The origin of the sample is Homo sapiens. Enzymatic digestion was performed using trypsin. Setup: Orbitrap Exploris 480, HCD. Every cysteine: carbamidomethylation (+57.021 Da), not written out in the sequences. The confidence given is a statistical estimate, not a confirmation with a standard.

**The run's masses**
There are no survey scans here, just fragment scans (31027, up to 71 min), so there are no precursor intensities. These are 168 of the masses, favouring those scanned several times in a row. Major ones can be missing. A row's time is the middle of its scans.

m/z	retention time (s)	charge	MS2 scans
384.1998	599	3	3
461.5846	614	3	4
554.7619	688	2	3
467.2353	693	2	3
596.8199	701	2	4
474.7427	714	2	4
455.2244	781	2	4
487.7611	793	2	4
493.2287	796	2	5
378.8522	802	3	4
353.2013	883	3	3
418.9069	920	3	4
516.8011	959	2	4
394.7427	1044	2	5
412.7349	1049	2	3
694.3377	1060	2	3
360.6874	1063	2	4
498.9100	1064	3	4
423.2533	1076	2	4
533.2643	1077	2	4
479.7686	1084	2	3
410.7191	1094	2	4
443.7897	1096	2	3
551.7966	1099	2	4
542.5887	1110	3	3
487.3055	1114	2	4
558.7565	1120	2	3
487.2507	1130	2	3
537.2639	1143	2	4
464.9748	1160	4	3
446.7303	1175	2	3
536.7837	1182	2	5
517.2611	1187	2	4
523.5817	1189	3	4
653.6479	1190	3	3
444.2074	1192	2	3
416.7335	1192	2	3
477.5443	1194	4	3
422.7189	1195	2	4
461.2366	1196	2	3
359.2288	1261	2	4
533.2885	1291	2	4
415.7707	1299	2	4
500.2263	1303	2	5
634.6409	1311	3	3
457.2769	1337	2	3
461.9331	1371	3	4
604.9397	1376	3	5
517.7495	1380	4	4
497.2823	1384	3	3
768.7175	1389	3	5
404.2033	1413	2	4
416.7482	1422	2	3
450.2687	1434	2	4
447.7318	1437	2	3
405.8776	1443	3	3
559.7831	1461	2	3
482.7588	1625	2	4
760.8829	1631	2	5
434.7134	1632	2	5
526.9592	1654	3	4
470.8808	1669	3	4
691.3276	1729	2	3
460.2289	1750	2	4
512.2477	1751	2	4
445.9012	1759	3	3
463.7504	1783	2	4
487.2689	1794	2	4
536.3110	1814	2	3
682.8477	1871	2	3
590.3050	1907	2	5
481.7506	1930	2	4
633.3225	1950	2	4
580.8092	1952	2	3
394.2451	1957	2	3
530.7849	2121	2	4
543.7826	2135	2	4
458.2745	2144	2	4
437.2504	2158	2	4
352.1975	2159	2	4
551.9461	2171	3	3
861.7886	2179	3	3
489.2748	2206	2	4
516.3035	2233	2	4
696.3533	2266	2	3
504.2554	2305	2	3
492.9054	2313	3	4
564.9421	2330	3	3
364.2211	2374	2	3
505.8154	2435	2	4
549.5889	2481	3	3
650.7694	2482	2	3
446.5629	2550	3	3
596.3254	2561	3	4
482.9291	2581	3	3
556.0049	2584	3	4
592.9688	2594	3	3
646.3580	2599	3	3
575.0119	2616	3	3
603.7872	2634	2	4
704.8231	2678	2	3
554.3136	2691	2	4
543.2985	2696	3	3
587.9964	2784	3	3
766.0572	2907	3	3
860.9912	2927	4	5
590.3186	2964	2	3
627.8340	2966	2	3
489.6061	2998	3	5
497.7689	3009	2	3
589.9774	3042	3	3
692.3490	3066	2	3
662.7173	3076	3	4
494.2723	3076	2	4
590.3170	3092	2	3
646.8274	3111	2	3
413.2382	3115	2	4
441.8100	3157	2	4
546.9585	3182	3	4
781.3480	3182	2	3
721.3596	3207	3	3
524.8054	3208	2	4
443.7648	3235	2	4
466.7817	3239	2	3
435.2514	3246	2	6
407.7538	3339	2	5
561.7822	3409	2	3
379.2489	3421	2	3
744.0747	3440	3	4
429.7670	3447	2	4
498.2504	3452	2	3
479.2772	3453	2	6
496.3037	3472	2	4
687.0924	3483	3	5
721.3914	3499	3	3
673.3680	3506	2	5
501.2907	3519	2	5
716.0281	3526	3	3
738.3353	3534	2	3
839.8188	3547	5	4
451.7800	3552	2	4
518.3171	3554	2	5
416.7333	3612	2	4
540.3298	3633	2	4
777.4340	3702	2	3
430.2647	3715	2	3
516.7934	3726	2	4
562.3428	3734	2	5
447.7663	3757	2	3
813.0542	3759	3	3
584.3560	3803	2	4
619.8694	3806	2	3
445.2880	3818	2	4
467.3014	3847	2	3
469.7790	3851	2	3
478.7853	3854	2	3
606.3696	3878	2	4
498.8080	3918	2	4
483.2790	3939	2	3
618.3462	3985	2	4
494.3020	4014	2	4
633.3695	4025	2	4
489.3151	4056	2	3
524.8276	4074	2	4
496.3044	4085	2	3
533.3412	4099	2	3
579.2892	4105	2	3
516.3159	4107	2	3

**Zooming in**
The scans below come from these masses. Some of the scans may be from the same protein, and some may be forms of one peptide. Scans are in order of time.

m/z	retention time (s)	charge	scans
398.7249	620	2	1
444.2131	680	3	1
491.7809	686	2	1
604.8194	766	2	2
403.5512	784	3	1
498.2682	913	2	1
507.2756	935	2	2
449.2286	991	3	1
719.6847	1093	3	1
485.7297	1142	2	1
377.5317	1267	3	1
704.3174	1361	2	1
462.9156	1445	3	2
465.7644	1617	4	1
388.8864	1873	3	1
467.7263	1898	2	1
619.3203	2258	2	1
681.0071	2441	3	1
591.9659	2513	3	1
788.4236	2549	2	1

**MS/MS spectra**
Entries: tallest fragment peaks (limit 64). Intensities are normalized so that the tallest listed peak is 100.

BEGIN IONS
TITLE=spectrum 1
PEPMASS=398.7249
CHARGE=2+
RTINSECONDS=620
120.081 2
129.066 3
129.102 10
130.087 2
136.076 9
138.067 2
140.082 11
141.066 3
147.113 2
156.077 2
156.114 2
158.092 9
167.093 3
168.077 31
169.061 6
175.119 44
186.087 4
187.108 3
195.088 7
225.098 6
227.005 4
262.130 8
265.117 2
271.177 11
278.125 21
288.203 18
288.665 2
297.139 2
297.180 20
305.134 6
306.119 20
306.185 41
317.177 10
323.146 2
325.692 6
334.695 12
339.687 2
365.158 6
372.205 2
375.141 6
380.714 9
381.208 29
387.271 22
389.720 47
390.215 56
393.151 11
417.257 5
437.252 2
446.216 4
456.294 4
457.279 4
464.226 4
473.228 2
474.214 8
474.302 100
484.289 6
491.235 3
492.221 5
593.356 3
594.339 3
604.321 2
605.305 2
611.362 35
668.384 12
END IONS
Best match: QGHSVIR (almost certain, 99%)
Protein: Transcriptional repressor p66-beta (GATAD2B, Q8WXI9)
Explained peaks:
a2	158.092
internal GH-CO	167.093
b2-H2O	168.077
b2-NH3	169.061
y1	175.119
b2	186.087
internal SV	187.108
internal GH	195.088
internal HS	225.098
y2-NH3	271.177
y2	288.203
y5-H2O++	297.180
b3-H2O	305.134
b3-NH3	306.119
y5++	306.185
b3	323.146
y6-H2O++	325.692
y6++	334.695
y3	387.271
precursor-H2O++	389.720
precursor-NH3++	390.215
b4-NH3	393.151
internal HSVI	437.252
y4-H2O	456.294
y4-NH3	457.279
y4	474.302
b5-H2O	491.235
b5-NH3	492.221
y5-H2O	593.356
y5-NH3	594.339
b6-H2O	604.321
b6-NH3	605.305
y5	611.362
y6	668.384

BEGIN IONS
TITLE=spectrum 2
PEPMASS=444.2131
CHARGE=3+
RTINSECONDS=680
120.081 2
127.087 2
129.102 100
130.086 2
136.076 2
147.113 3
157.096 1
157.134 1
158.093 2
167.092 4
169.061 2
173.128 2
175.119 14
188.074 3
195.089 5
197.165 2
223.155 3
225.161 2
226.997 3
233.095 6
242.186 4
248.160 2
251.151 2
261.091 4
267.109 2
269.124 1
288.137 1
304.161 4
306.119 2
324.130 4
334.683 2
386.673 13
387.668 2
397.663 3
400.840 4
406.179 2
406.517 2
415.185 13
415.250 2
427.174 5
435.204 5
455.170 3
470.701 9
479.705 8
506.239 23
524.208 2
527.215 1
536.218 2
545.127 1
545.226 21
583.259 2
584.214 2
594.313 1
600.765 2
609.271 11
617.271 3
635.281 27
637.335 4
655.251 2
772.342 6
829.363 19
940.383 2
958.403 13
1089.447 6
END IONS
Best match: LKMEGHEAMER (almost certain, 99%)
Protein: Transcriptional repressor p66-beta (GATAD2B, Q8WXI9)
Explained peaks:
y1-NH3	158.093
internal GH-CO	167.092
y1	175.119
internal GH	195.089
b2-NH3	225.161
internal ME-CO	233.095
b2	242.186
internal ME	261.091
internal HE	267.109
y2	304.161
internal EGH-H2O	306.119
internal EGH	324.130
y6++	386.673
y7-H2O++	406.179
y10+++	406.517
y7++	415.185
y3	435.204
internal MEGH	455.170
y8-H2O++	470.701
y8++	479.705
y4	506.239
y9-H2O++	536.218
y9++	545.226
y10-NH3++	600.765
y10++	609.271
y5-H2O	617.271
y5	635.281
y6	772.342
y7	829.363
y8	958.403
y9	1089.447

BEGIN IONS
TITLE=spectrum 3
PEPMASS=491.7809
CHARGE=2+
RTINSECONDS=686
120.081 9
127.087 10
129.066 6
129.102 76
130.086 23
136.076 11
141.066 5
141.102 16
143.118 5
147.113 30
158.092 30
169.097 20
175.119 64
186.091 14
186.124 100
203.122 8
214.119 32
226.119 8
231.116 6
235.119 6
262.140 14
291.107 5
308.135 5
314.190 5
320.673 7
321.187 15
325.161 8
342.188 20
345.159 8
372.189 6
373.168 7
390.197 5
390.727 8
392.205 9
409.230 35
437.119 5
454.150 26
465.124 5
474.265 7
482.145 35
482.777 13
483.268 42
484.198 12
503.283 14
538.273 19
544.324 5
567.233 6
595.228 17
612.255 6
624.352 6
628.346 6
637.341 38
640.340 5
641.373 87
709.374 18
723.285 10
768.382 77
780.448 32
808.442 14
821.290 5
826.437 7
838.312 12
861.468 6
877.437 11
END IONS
Best match: NARPGVGGVR (almost certain, 99%)
Protein: Polymerase delta-interacting protein 3 (POLDIP3, Q9BY77)
Explained peaks:
a2	158.092
y1	175.119
internal GVG	214.119
a3	314.190
y7++	321.187
b3-NH3	325.161
b3	342.188
y8-NH3++	390.727
precursor-H2O++	482.777
precursor-NH3++	483.268
y6	544.324
y7-NH3	624.352
y7	641.373
b8	709.374
y8-NH3	780.448
b9	808.442

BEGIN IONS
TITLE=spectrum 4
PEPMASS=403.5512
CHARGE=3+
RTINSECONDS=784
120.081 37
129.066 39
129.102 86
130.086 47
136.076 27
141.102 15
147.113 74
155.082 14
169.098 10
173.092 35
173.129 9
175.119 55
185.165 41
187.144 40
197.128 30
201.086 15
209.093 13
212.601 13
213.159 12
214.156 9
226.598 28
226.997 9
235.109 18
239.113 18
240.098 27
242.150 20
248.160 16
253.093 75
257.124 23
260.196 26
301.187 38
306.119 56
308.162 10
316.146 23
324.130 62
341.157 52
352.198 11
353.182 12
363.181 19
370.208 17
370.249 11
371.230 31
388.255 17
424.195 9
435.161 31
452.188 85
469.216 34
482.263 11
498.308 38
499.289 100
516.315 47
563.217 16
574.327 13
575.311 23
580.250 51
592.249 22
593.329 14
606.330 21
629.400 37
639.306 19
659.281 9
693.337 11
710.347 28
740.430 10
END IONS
Best match: HDAQQLQQLK (almost certain, 99%)
Protein: Retinitis pigmentosa 9 protein (RP9, Q8TA86)
Explained peaks:
y1-H2O	129.102
y1-NH3	130.086
y1	147.113
internal QL-CO	214.156
b4++	226.598
internal QL	242.150
b2	253.093
internal QQ	257.124
y2	260.196
b3-H2O	306.119
b3	324.130
internal QQL	370.208
y3-NH3	371.230
y3	388.255
a4	424.195
b4-NH3	435.161
b4	452.188
y4-NH3	499.289
y4	516.315
b5-NH3	563.217
b5	580.250
y5	629.400
b6	693.337
y6-NH3	740.430

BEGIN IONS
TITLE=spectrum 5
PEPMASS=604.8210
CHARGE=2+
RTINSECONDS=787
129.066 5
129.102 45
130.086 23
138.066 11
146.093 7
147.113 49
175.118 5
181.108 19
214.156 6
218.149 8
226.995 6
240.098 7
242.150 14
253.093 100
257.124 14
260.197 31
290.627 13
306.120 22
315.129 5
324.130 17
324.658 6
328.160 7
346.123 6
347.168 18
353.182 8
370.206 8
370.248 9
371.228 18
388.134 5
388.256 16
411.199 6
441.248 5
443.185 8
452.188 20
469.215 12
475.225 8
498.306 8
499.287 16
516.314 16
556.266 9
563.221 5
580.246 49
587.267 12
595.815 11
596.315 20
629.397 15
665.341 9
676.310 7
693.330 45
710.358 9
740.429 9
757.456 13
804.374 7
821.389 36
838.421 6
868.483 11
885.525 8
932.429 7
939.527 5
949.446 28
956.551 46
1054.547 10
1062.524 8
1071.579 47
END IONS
The same neutral mass as scan 4, at another charge and at about the same time. Shared peaks include scan 4's b4, b5, b6, y1, y2, y3, y4 and y5.
Best match: HDAQQLQQLK (almost certain, 99%)
Protein: Retinitis pigmentosa 9 protein (RP9, Q8TA86)
Explained peaks:
y1-H2O	129.102
y1-NH3	130.086
y1	147.113
internal QL-CO	214.156
internal QL	242.150
b2	253.093
internal QQ	257.124
y2	260.197
b5++	290.627
b3-H2O	306.120
internal DAQ	315.129
b3	324.130
internal AQQ	328.160
b6++	347.168
internal QQL	370.206
y3-NH3	371.228
y3	388.256
b7++	411.199
internal AQQL	441.248
internal DAQQ	443.185
b4	452.188
b8++	475.225
y4-H2O	498.306
y4-NH3	499.287
y4	516.314
b5-NH3	563.221
b5	580.246
precursor-H2O++	595.815
y5	629.397
b6-NH3	676.310
b6	693.330
y6-NH3	740.429
y6	757.456
b7	821.389
y7-NH3	868.483
b8-NH3	932.429
y8-NH3	939.527
b8	949.446
y8	956.551
y9-NH3	1054.547
b9	1062.524
y9	1071.579

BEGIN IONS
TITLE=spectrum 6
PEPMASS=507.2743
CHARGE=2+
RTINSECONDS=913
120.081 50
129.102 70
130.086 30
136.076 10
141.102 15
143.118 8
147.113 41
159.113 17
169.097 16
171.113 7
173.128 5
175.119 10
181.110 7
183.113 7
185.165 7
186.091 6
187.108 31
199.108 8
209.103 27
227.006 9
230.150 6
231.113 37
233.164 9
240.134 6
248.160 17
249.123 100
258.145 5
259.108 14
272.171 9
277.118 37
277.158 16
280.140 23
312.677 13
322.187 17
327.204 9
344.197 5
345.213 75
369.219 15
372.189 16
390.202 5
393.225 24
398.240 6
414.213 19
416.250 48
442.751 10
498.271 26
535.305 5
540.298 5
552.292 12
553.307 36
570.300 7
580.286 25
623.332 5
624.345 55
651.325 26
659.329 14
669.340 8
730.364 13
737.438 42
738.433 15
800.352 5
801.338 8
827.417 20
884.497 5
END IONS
Best match: EFLAHAPTK (almost certain, 99%)
Protein: Retinitis pigmentosa 9 protein (RP9, Q8TA86)
Explained peaks:
Imm-F	120.081
y1-H2O	129.102
y1-NH3	130.086
internal AP-CO	141.102
y1	147.113
internal AP	169.097
internal PT-CO	171.113
internal AH-CO	181.110
internal PT	199.108
internal AH	209.103
y2-H2O	230.150
y2	248.160
a2	249.123
b2-H2O	259.108
b2	277.118
y5++	277.158
internal AHA	280.140
y6++	312.677
internal LAH	322.187
y3-H2O	327.204
y3	345.213
y7++	369.219
b3-H2O	372.189
b3	390.202
internal LAHA	393.225
y4-H2O	398.240
y4	416.250
y8++	442.751
precursor-H2O++	498.271
y5	553.307
b5-H2O	580.286
y6	624.345
b6-H2O	651.325
b6	669.340
y8	884.497

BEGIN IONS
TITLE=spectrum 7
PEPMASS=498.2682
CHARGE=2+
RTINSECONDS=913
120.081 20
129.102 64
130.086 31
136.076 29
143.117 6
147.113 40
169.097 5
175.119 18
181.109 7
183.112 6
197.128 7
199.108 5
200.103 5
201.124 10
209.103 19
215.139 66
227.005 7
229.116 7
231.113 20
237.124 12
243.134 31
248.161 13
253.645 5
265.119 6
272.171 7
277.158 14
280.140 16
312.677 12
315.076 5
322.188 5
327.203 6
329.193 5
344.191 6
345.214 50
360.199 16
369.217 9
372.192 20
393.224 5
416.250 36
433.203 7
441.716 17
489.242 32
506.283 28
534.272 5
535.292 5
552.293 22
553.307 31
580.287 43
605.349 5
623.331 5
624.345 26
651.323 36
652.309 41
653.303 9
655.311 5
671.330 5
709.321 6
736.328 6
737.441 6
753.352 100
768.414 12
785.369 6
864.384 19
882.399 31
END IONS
Against scan 6, the neutral mass is about 18.01 Da lighter. The peaks in common include scan 6's y2, y3, y4, y5, y5++, y6, y6++ and y7++. Moved by the same mass: scan 6's b3 to 372.192, b6 to 651.323.
Best match: [Glu->pyro-Glu]-EFLAHAPTK (more likely than not, 75%)
Protein: Retinitis pigmentosa 9 protein (RP9, Q8TA86), if the peptide is right
Explained peaks:
Imm-F	120.081
y1-H2O	129.102
y1-NH3	130.086
y1	147.113
a2	231.113
y2	248.161
y5++	277.158
internal AHA	280.140
y6++	312.677
internal LAH	322.188
y3-H2O	327.203
y3	345.214
y7++	369.217
b3	372.192
internal LAHA	393.224
y4	416.250
a5	552.293
y5	553.307
b5	580.287
a6	623.331
y6	624.345
b6	651.323

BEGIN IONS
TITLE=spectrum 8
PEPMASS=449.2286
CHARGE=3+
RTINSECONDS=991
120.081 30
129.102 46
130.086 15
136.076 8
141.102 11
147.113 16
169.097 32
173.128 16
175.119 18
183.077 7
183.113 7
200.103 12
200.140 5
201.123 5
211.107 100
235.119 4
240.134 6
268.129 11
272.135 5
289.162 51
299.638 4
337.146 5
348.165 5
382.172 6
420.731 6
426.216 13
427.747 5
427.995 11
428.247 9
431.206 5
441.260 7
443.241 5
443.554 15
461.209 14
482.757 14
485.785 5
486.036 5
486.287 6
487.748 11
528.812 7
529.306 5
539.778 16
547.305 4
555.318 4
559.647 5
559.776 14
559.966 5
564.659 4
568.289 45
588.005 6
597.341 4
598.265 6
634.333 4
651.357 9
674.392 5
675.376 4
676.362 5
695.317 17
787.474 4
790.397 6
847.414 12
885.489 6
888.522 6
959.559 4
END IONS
Best match: LN[Ammonia-loss]GNLRPHGDNR (more likely than not, 75%)
Protein: Transcriptional repressor p66-beta (GATAD2B, Q8WXI9), if the peptide is right
Explained peaks:
y1	175.119
a2	183.113
b2	211.107
internal PH	235.119
a3	240.134
b3	268.129
y2-NH3	272.135
y2	289.162
y5++	299.638
y6++	348.165
b4	382.172
y7++	426.216
internal GNLR	441.260
b8++	443.241
precursor-NH3+++	443.554
y4	461.209
y8++	482.757
y9++	539.778
y10-NH3++	559.776
y10++	568.289
y5	598.265
b6-NH3	634.333
b6	651.357
y6	695.317

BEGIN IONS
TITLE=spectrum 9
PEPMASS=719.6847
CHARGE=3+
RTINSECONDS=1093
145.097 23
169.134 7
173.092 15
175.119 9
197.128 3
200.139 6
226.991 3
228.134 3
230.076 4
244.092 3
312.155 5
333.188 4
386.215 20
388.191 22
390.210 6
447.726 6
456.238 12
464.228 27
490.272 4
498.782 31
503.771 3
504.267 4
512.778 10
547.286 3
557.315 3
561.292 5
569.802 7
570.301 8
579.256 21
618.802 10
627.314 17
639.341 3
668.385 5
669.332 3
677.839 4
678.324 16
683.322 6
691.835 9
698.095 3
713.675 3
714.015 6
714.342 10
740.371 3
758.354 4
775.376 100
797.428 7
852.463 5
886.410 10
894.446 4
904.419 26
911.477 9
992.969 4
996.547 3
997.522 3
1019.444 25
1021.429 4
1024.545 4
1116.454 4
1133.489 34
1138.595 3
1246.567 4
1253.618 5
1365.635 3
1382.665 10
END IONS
Best match: TAGRPGKENINDEPVDMSAR (almost certain, 99%)
Protein: Transcriptional repressor p66-beta (GATAD2B, Q8WXI9)
Explained peaks:
a2	145.097
internal PV-CO	169.134
b2	173.092
y1	175.119
internal PV	197.128
internal NI-CO	200.139
internal NI	228.134
internal ND	230.076
internal EN	244.092
internal PVD	312.155
y3	333.188
b4	386.215
y7++	388.191
b8-H2O++	390.210
b9-NH3++	447.726
b9++	456.238
y4	464.228
b10-H2O++	503.771
b10-NH3++	504.267
b10++	512.778
b11-NH3++	561.292
b11++	569.802
b11++ iso1	570.301
y5	579.256
b12-NH3++	618.802
b12++	627.314
b7	668.385
y6	678.324
b13-NH3++	683.322
b13++	691.835
precursor-H2O+++	713.675
precursor-H2O+++ iso1	714.015
y7-NH3	758.354
y7	775.376
b8	797.428
y16++	886.410
b9-NH3	894.446
y8	904.419
b9	911.477
y18++	992.969
y9	1019.444
b10	1024.545
y10-NH3	1116.454
y10	1133.489
b11	1138.595
y11	1246.567
b12	1253.618
b13-NH3	1365.635
b13	1382.665

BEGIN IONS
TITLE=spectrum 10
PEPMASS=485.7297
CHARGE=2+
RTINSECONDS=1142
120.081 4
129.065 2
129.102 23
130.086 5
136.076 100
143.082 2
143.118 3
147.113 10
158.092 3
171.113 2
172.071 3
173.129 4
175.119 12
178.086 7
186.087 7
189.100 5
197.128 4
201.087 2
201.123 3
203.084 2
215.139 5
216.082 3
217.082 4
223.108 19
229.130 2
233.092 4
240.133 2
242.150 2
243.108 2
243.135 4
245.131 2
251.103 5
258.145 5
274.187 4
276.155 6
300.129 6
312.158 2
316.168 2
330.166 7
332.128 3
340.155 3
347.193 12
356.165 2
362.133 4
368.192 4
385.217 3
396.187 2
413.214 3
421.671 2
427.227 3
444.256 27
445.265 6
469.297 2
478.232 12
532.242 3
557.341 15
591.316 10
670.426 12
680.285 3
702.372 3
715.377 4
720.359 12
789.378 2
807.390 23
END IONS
Best match: YSEIMAEK (almost certain, 99%)
Protein: Deoxynucleotidyltransferase terminal-interacting protein 2 (DNTTIP2, Q5QJE6)
Explained peaks:
y1-H2O	129.102
y1-NH3	130.086
Imm-Y	136.076
y1	147.113
internal AE	201.087
internal MA	203.084
internal EI-CO	215.139
internal SE	217.082
a2	223.108
b2-H2O	233.092
internal EI	243.135
internal IM	245.131
b2	251.103
y2-H2O	258.145
y2	276.155
internal IMA	316.168
y3-NH3	330.166
internal MAE	332.128
y3	347.193
b3-H2O	362.133
y4	478.232
y5	591.316
y6	720.359
y7-H2O	789.378
y7	807.390
Apparently also in the isolation window: GGGQIIPTAR [z=2] - b3 172.071, y1 175.119, b4 300.129, b5 413.214, y4 444.256, y5 557.341, y6 670.426

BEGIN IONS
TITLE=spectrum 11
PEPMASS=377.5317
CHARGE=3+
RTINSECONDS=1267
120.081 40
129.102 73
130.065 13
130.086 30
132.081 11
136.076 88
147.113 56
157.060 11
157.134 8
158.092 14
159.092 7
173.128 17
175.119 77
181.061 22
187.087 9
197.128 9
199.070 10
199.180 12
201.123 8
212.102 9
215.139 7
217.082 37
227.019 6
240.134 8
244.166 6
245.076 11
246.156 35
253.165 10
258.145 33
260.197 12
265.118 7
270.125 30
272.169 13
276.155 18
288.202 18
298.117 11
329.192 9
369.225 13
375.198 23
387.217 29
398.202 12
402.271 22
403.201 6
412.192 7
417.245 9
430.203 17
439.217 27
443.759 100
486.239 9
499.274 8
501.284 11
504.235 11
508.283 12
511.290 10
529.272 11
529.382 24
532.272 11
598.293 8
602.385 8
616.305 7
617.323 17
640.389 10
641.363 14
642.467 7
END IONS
Best match: DELRLEEAR (almost certain, 99%)
Protein: Transcriptional repressor p66-beta (GATAD2B, Q8WXI9)
Explained peaks:
y1-NH3	158.092
y1	175.119
a2	217.082
b2	245.076
y2	246.156
y3	375.198
y6++	387.217
y7++	443.759
y8-H2O++	499.274
y4	504.235
y8++	508.283
y5	617.323

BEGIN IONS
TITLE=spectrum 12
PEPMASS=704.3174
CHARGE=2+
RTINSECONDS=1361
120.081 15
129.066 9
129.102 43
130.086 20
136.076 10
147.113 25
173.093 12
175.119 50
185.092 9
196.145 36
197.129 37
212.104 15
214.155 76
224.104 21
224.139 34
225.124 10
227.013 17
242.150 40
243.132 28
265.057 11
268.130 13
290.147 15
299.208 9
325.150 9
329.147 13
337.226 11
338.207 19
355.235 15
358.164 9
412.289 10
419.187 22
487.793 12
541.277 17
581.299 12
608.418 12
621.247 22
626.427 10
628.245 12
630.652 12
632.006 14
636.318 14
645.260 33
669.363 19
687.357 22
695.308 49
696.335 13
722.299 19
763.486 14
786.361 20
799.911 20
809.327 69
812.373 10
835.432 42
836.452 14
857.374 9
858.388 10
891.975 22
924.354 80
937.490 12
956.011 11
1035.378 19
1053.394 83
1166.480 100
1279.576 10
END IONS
Best match: QLLEDSTSDEDR (almost certain, 99%)
Protein: Retinitis pigmentosa 9 protein (RP9, Q8TA86)
Explained peaks:
y1	175.119
a2	214.155
b2-H2O	224.139
b2-NH3	225.124
b2	242.150
internal LE	243.132
y2	290.147
b3-H2O	337.226
b3-NH3	338.207
b3	355.235
y3	419.187
b5-H2O	581.299
y5	621.247
precursor-H2O++	695.308
y6	722.299
y7	809.327
y8	924.354
y9-H2O	1035.378
y9	1053.394
y10	1166.480
y11	1279.576

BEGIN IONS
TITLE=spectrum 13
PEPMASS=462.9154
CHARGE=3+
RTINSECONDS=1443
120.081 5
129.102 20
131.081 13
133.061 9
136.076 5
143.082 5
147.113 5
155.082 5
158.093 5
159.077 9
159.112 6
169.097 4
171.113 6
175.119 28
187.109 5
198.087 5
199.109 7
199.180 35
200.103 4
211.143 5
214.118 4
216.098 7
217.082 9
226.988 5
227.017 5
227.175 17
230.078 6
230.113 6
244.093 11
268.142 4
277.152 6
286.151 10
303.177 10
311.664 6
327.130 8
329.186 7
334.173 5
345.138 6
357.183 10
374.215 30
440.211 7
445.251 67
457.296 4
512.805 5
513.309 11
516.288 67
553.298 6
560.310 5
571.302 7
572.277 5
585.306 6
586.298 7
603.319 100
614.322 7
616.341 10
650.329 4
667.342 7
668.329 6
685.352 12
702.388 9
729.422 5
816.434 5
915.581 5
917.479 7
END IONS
Best match: ILDQTNVSAAAQR (almost certain, 99%)
Protein: Heterogeneous nuclear ribonucleoprotein U (HNRNPU, Q00839)
Explained peaks:
internal SA-CO	131.081
internal AA	143.082
y1-NH3	158.093
internal SA	159.077
internal VS-CO	159.112
internal VS-H2O	169.097
y1	175.119
internal VS	187.109
internal TN-H2O	198.087
a2	199.180
internal AQ	200.103
internal NV	214.118
internal TN	216.098
b2	227.175
internal QT	230.113
internal DQ	244.093
y2-NH3	286.151
y2	303.177
internal DQT-H2O	327.130
internal DQT	345.138
y3	374.215
y4	445.251
y5	516.288
b5-H2O	553.298
b5	571.302
y11-NH3++	572.277
y6-H2O	585.306
y6-NH3	586.298
y6	603.319
b6-H2O	667.342
b6-NH3	668.329
b6	685.352
y7	702.388
y8	816.434
y9	917.479

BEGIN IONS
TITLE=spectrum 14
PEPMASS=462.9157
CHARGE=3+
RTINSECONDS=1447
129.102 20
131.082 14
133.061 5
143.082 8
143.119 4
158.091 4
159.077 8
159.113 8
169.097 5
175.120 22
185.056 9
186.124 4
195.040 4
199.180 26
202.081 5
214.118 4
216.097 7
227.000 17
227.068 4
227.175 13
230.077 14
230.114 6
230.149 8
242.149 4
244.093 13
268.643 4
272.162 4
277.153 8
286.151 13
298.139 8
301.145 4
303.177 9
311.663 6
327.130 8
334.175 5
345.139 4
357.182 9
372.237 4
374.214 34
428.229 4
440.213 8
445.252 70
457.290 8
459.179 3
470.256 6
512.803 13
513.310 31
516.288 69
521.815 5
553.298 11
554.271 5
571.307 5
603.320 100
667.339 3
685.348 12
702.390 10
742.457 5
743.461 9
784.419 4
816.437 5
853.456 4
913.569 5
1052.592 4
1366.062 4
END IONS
Same precursor as scan 13 and at about the same time. Recurring here: scan 13's y1, y2, y3, y4, y5, y6, y7 and y8.
Best match: ILDQTNVSAAAQR (almost certain, 99%)
Protein: Heterogeneous nuclear ribonucleoprotein U (HNRNPU, Q00839)
Explained peaks:
internal SA-CO	131.082
internal AA	143.082
y1-NH3	158.091
internal SA	159.077
y1	175.120
internal NV-CO	186.124
a2	199.180
internal NV	214.118
internal TN	216.097
b2	227.175
internal QT	230.114
internal DQ	244.093
y2-NH3	286.151
y2	303.177
internal DQT-H2O	327.130
internal DQT	345.139
y3	374.214
y4-NH3	428.229
y4	445.252
internal DQTN	459.179
b4	470.256
y5	516.288
b5-H2O	553.298
b5	571.307
y6	603.320
b6-H2O	667.339
b6	685.348
y7	702.390
b7	784.419
y8	816.437

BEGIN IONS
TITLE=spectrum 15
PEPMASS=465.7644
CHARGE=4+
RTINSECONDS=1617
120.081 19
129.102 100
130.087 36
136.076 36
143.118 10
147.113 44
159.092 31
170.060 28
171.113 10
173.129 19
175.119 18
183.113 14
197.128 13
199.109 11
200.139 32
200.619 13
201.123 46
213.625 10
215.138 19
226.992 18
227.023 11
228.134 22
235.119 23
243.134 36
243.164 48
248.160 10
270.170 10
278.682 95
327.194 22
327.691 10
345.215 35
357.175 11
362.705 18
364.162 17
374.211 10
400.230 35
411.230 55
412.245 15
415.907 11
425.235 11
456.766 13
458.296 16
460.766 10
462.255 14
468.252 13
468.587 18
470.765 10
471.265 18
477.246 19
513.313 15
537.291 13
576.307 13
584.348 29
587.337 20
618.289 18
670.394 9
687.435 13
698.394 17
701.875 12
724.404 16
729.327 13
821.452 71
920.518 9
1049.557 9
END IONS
Best match: RKDLANLEVPHELPTK (almost certain, 99%)
Protein: Transcriptional repressor p66-beta (GATAD2B, Q8WXI9)
Explained peaks:
y1-H2O	129.102
y1-NH3	130.087
y1	147.113
b3++	200.619
y2	248.160
y3	345.215
internal NLE	357.175
y6++	362.705
internal PHE	364.162
b3	400.230
y7++	411.230
b11+++	425.235
y4	458.296
y8++	460.766
b8-NH3++	462.255
b12+++	468.252
b12+++ iso1	468.587
b8++	470.765
internal PHEL	477.246
b4	513.313
b5	584.348
y5	587.337
b6	698.394
b12++	701.875
y6	724.404
y7	821.452
y8	920.518
y9	1049.557

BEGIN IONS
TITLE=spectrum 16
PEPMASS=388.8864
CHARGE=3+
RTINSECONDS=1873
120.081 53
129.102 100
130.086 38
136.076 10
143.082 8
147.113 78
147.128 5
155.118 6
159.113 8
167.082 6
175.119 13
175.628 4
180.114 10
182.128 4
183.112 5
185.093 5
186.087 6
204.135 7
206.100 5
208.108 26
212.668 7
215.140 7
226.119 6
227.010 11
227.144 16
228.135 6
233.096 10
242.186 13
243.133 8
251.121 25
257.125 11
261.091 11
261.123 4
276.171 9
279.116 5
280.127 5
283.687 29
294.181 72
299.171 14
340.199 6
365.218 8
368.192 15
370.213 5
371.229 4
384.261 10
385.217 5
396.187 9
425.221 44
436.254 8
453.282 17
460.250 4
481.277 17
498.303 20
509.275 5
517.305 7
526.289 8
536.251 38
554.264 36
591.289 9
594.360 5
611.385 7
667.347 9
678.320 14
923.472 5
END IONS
Best match: LKAANLEMFK (almost certain, 99%)
Protein: Transcriptional repressor p66-beta (GATAD2B, Q8WXI9)
Explained peaks:
Imm-F	120.081
y1-H2O	129.102
y1-NH3	130.086
internal AA	143.082
y1	147.113
internal AN	186.087
internal LE-CO	215.140
internal NL	228.135
internal EM-CO	233.096
b2	242.186
internal LE	243.133
internal MF-CO	251.121
internal AAN	257.125
internal EM	261.091
y2-H2O	276.171
internal MF	279.116
y2	294.181
internal ANL	299.171
b4	384.261
internal KAAN	385.217
y3	425.221
b5-NH3	481.277
b5	498.303
y9++	526.289
y4-H2O	536.251
y4	554.264
b6-NH3	594.360
b6	611.385
y5	667.347
y8	923.472

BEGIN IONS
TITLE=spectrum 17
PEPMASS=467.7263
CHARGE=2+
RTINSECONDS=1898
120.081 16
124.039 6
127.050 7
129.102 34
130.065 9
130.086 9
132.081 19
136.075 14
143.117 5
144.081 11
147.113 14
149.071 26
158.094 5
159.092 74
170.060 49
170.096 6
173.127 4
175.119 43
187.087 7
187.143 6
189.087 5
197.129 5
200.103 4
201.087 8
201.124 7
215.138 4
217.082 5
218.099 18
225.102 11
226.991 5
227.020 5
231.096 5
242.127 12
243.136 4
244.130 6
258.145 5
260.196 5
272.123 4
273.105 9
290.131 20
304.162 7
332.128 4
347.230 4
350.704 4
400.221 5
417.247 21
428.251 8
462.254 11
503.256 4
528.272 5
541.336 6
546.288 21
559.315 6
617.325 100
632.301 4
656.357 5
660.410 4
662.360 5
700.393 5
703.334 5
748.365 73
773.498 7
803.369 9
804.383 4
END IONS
Best match: WMAEIER (almost certain, 99%)
Protein: Protein lin-52 homolog (LIN52, Q52LA3)
Explained peaks:
y1-NH3	158.094
Imm-W	159.092
y1	175.119
internal AE	201.087
internal EI-CO	215.138
internal EI	243.136
a2	290.131
y2	304.162
internal MAE	332.128
y3-NH3	400.221
y3	417.247
y4-H2O	528.272
y4	546.288
y5	617.325
y6	748.365

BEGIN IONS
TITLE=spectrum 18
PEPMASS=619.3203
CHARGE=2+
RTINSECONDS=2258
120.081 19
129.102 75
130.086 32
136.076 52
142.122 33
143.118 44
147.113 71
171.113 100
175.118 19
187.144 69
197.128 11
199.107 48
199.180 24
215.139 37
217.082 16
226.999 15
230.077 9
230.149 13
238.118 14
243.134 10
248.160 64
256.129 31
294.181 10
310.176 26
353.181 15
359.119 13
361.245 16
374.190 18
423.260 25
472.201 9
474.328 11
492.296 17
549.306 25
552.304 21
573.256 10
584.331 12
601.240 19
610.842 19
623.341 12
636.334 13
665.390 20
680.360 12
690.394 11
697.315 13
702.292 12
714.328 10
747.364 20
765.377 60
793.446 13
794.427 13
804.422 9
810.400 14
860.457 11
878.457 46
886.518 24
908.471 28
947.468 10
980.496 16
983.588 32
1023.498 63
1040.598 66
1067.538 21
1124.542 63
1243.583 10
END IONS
Best match: ITDNELELYK (almost certain, 99%)
Protein: Solute carrier family 12 member 2 (SLC12A2, P55011)
Explained peaks:
y1-H2O	129.102
y1-NH3	130.086
Imm-Y	136.076
y1	147.113
a2	187.144
b2-H2O	197.128
b2	215.139
y2	310.176
internal DNE	359.119
y3	423.260
internal DNEL	472.201
y4	552.304
b5	573.256
y5	665.390
y6	794.427
y7	908.471
y8	1023.498
y9	1124.542

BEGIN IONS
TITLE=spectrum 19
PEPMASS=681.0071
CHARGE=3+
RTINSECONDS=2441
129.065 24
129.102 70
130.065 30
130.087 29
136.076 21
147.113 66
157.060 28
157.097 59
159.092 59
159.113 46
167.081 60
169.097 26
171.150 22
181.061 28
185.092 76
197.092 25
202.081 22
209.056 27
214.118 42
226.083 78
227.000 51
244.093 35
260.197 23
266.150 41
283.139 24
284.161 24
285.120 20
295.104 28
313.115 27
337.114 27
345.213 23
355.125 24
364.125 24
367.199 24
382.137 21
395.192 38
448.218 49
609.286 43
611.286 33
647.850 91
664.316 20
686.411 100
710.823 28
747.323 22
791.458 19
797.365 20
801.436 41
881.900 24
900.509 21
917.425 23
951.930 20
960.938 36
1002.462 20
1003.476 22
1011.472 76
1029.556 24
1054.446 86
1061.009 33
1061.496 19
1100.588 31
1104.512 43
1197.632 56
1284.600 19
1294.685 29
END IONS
Best match: VNSASSSNPPAEVDPDTILK (almost certain, 99%)
Protein: Polymerase delta-interacting protein 3 (POLDIP3, Q9BY77)
Explained peaks:
y1-H2O	129.102
y1-NH3	130.087
y1	147.113
b2-NH3	197.092
b2	214.118
y2	260.197
internal PPA	266.150
b3-H2O	283.139
internal PPAE	395.192
internal PPAEVD	609.286
y12++	647.850
y6	686.411
b8	747.323
y7	801.436
y8	900.509
y9	1029.556
y10	1100.588
y11	1197.632
y12	1294.685
Apparently also in the isolation window: ENSSPSVTSANLDHTKPCWYWDK [z=4] - b2 244.093, y3 448.218, y4 611.286, y5 797.365, y7 1054.446

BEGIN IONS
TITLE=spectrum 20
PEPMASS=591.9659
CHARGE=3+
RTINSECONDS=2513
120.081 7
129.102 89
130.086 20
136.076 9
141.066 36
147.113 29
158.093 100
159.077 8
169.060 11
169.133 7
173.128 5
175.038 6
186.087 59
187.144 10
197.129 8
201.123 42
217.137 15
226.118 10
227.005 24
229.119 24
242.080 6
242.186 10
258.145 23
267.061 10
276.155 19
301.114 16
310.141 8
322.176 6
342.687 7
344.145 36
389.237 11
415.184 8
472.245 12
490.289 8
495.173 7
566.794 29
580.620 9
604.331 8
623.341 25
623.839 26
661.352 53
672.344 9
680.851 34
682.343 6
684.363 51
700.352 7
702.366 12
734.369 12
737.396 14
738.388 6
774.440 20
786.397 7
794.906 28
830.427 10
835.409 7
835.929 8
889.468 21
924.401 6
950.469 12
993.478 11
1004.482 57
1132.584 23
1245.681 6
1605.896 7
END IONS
Best match: NADIDLKDDLGNTLEK (almost certain, 99%)
Protein: Isoform 2 of Core histone macro-H2A.1 (MACROH2A1, O75367-1)
Explained peaks:
y1-H2O	129.102
y1-NH3	130.086
y1	147.113
a2	158.093
b2-NH3	169.060
b2	186.087
internal DI-CO	201.123
internal DI	229.119
internal LK	242.186
y2-H2O	258.145
y2	276.155
b3	301.114
y6-H2O++	322.176
internal DID	344.145
y3	389.237
internal ADID	415.184
y4	490.289
y10++	566.794
y5	604.331
y11++	623.341
y11++ iso1	623.839
y6	661.352
y12-NH3++	672.344
y12++	680.851
y13++	737.396
y7	774.440
y14-NH3++	786.397
y14++	794.906
y15++	830.427
y8	889.468
y9	1004.482
y10	1132.584
y11	1245.681

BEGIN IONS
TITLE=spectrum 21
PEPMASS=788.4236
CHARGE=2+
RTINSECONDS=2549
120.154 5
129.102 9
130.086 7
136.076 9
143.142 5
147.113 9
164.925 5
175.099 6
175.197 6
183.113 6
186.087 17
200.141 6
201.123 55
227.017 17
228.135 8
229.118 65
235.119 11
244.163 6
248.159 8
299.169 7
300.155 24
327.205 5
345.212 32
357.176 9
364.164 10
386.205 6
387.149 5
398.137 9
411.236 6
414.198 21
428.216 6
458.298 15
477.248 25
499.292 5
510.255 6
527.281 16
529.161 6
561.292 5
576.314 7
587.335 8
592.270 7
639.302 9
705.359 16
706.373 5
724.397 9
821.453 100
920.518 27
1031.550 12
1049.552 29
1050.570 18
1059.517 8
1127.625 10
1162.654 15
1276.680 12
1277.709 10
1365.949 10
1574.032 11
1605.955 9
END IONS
Against scan 15, this peptide measures about 284.20 Da lighter. The peaks in common include scan 15's y3, y4, y5, y6, y7, y7++, y8 and y9. Moved by the same mass: that scan's b4 to 229.118 (b2 here), b5 to 300.155 (b3 here), b6 to 414.198 (b4 here).
Best match: DLANLEVPHELPTK (almost certain, 99%)
Protein: Transcriptional repressor p66-beta (GATAD2B, Q8WXI9)
Explained peaks:
y1-H2O	129.102
y1-NH3	130.086
y1	147.113
internal AN	186.087
internal NL-CO	200.141
a2	201.123
internal NL	228.135
b2	229.118
internal PH	235.119
y2	248.159
internal LAN	299.169
b3	300.155
y3-H2O	327.205
y3	345.212
internal NLE	357.176
internal PHE	364.164
a4	386.205
y7++	411.236
b4	414.198
internal ANLE	428.216
y4	458.298
internal PHEL	477.248
b5-NH3	510.255
b5	527.281
y5	587.335
b6-NH3	639.302
b13-H2O++	706.373
y6	724.397
y7	821.453
y8	920.518
y9-H2O	1031.550
y9	1049.552
y10	1162.654
y11	1276.680

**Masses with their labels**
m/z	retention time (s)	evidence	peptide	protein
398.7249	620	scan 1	QGHSVIR	GATAD2B
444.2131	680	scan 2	LKMEGHEAMER	GATAD2B
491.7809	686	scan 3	NARPGVGGVR	POLDIP3
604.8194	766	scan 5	HDAQQLQQLK	RP9
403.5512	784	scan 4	HDAQQLQQLK	RP9
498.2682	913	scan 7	[Glu->pyro-Glu]-EFLAHAPTK (uncertain)	RP9, if the peptide is right
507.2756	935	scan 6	EFLAHAPTK	RP9
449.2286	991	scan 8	LN[Ammonia-loss]GNLRPHGDNR (uncertain)	GATAD2B, if the peptide is right
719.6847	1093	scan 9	TAGRPGKENINDEPVDMSAR	GATAD2B
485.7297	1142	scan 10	YSEIMAEK	DNTTIP2
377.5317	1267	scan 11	DELRLEEAR	GATAD2B
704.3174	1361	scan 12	QLLEDSTSDEDR	RP9
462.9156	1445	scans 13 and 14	ILDQTNVSAAAQR	HNRNPU
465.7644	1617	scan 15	RKDLANLEVPHELPTK	GATAD2B
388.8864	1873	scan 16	LKAANLEMFK	GATAD2B
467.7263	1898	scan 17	WMAEIER	LIN52
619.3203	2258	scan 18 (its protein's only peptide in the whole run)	ITDNELELYK	SLC12A2 (rests on one peptide)
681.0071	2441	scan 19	VNSASSSNPPAEVDPDTILK	POLDIP3
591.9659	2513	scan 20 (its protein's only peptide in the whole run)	NADIDLKDDLGNTLEK	MACROH2A1 (rests on one peptide)
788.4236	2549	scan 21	DLANLEVPHELPTK	GATAD2B

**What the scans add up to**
- Scans 1, 2, 9, 11, 15, 16 and 21: 7 peptides of Transcriptional repressor p66-beta (GATAD2B, Q8WXI9). These scans cover residues 32-42, 51-66, 91-110, 146-155, 171-179 and 243-249 of its 593 residues. Scan 8 may belong here too.
- Scans 3 and 19: 2 peptides of Polymerase delta-interacting protein 3 (POLDIP3, Q9BY77). These scans cover residues 22-31 and 381-400 of its 421 residues.
- Scans 4, 5, 6 and 12: 3 peptides of Retinitis pigmentosa 9 protein (RP9, Q8TA86). These scans cover residues 37-46, 82-90 and 162-173 of its 221 residues. Scan 7 may belong here too.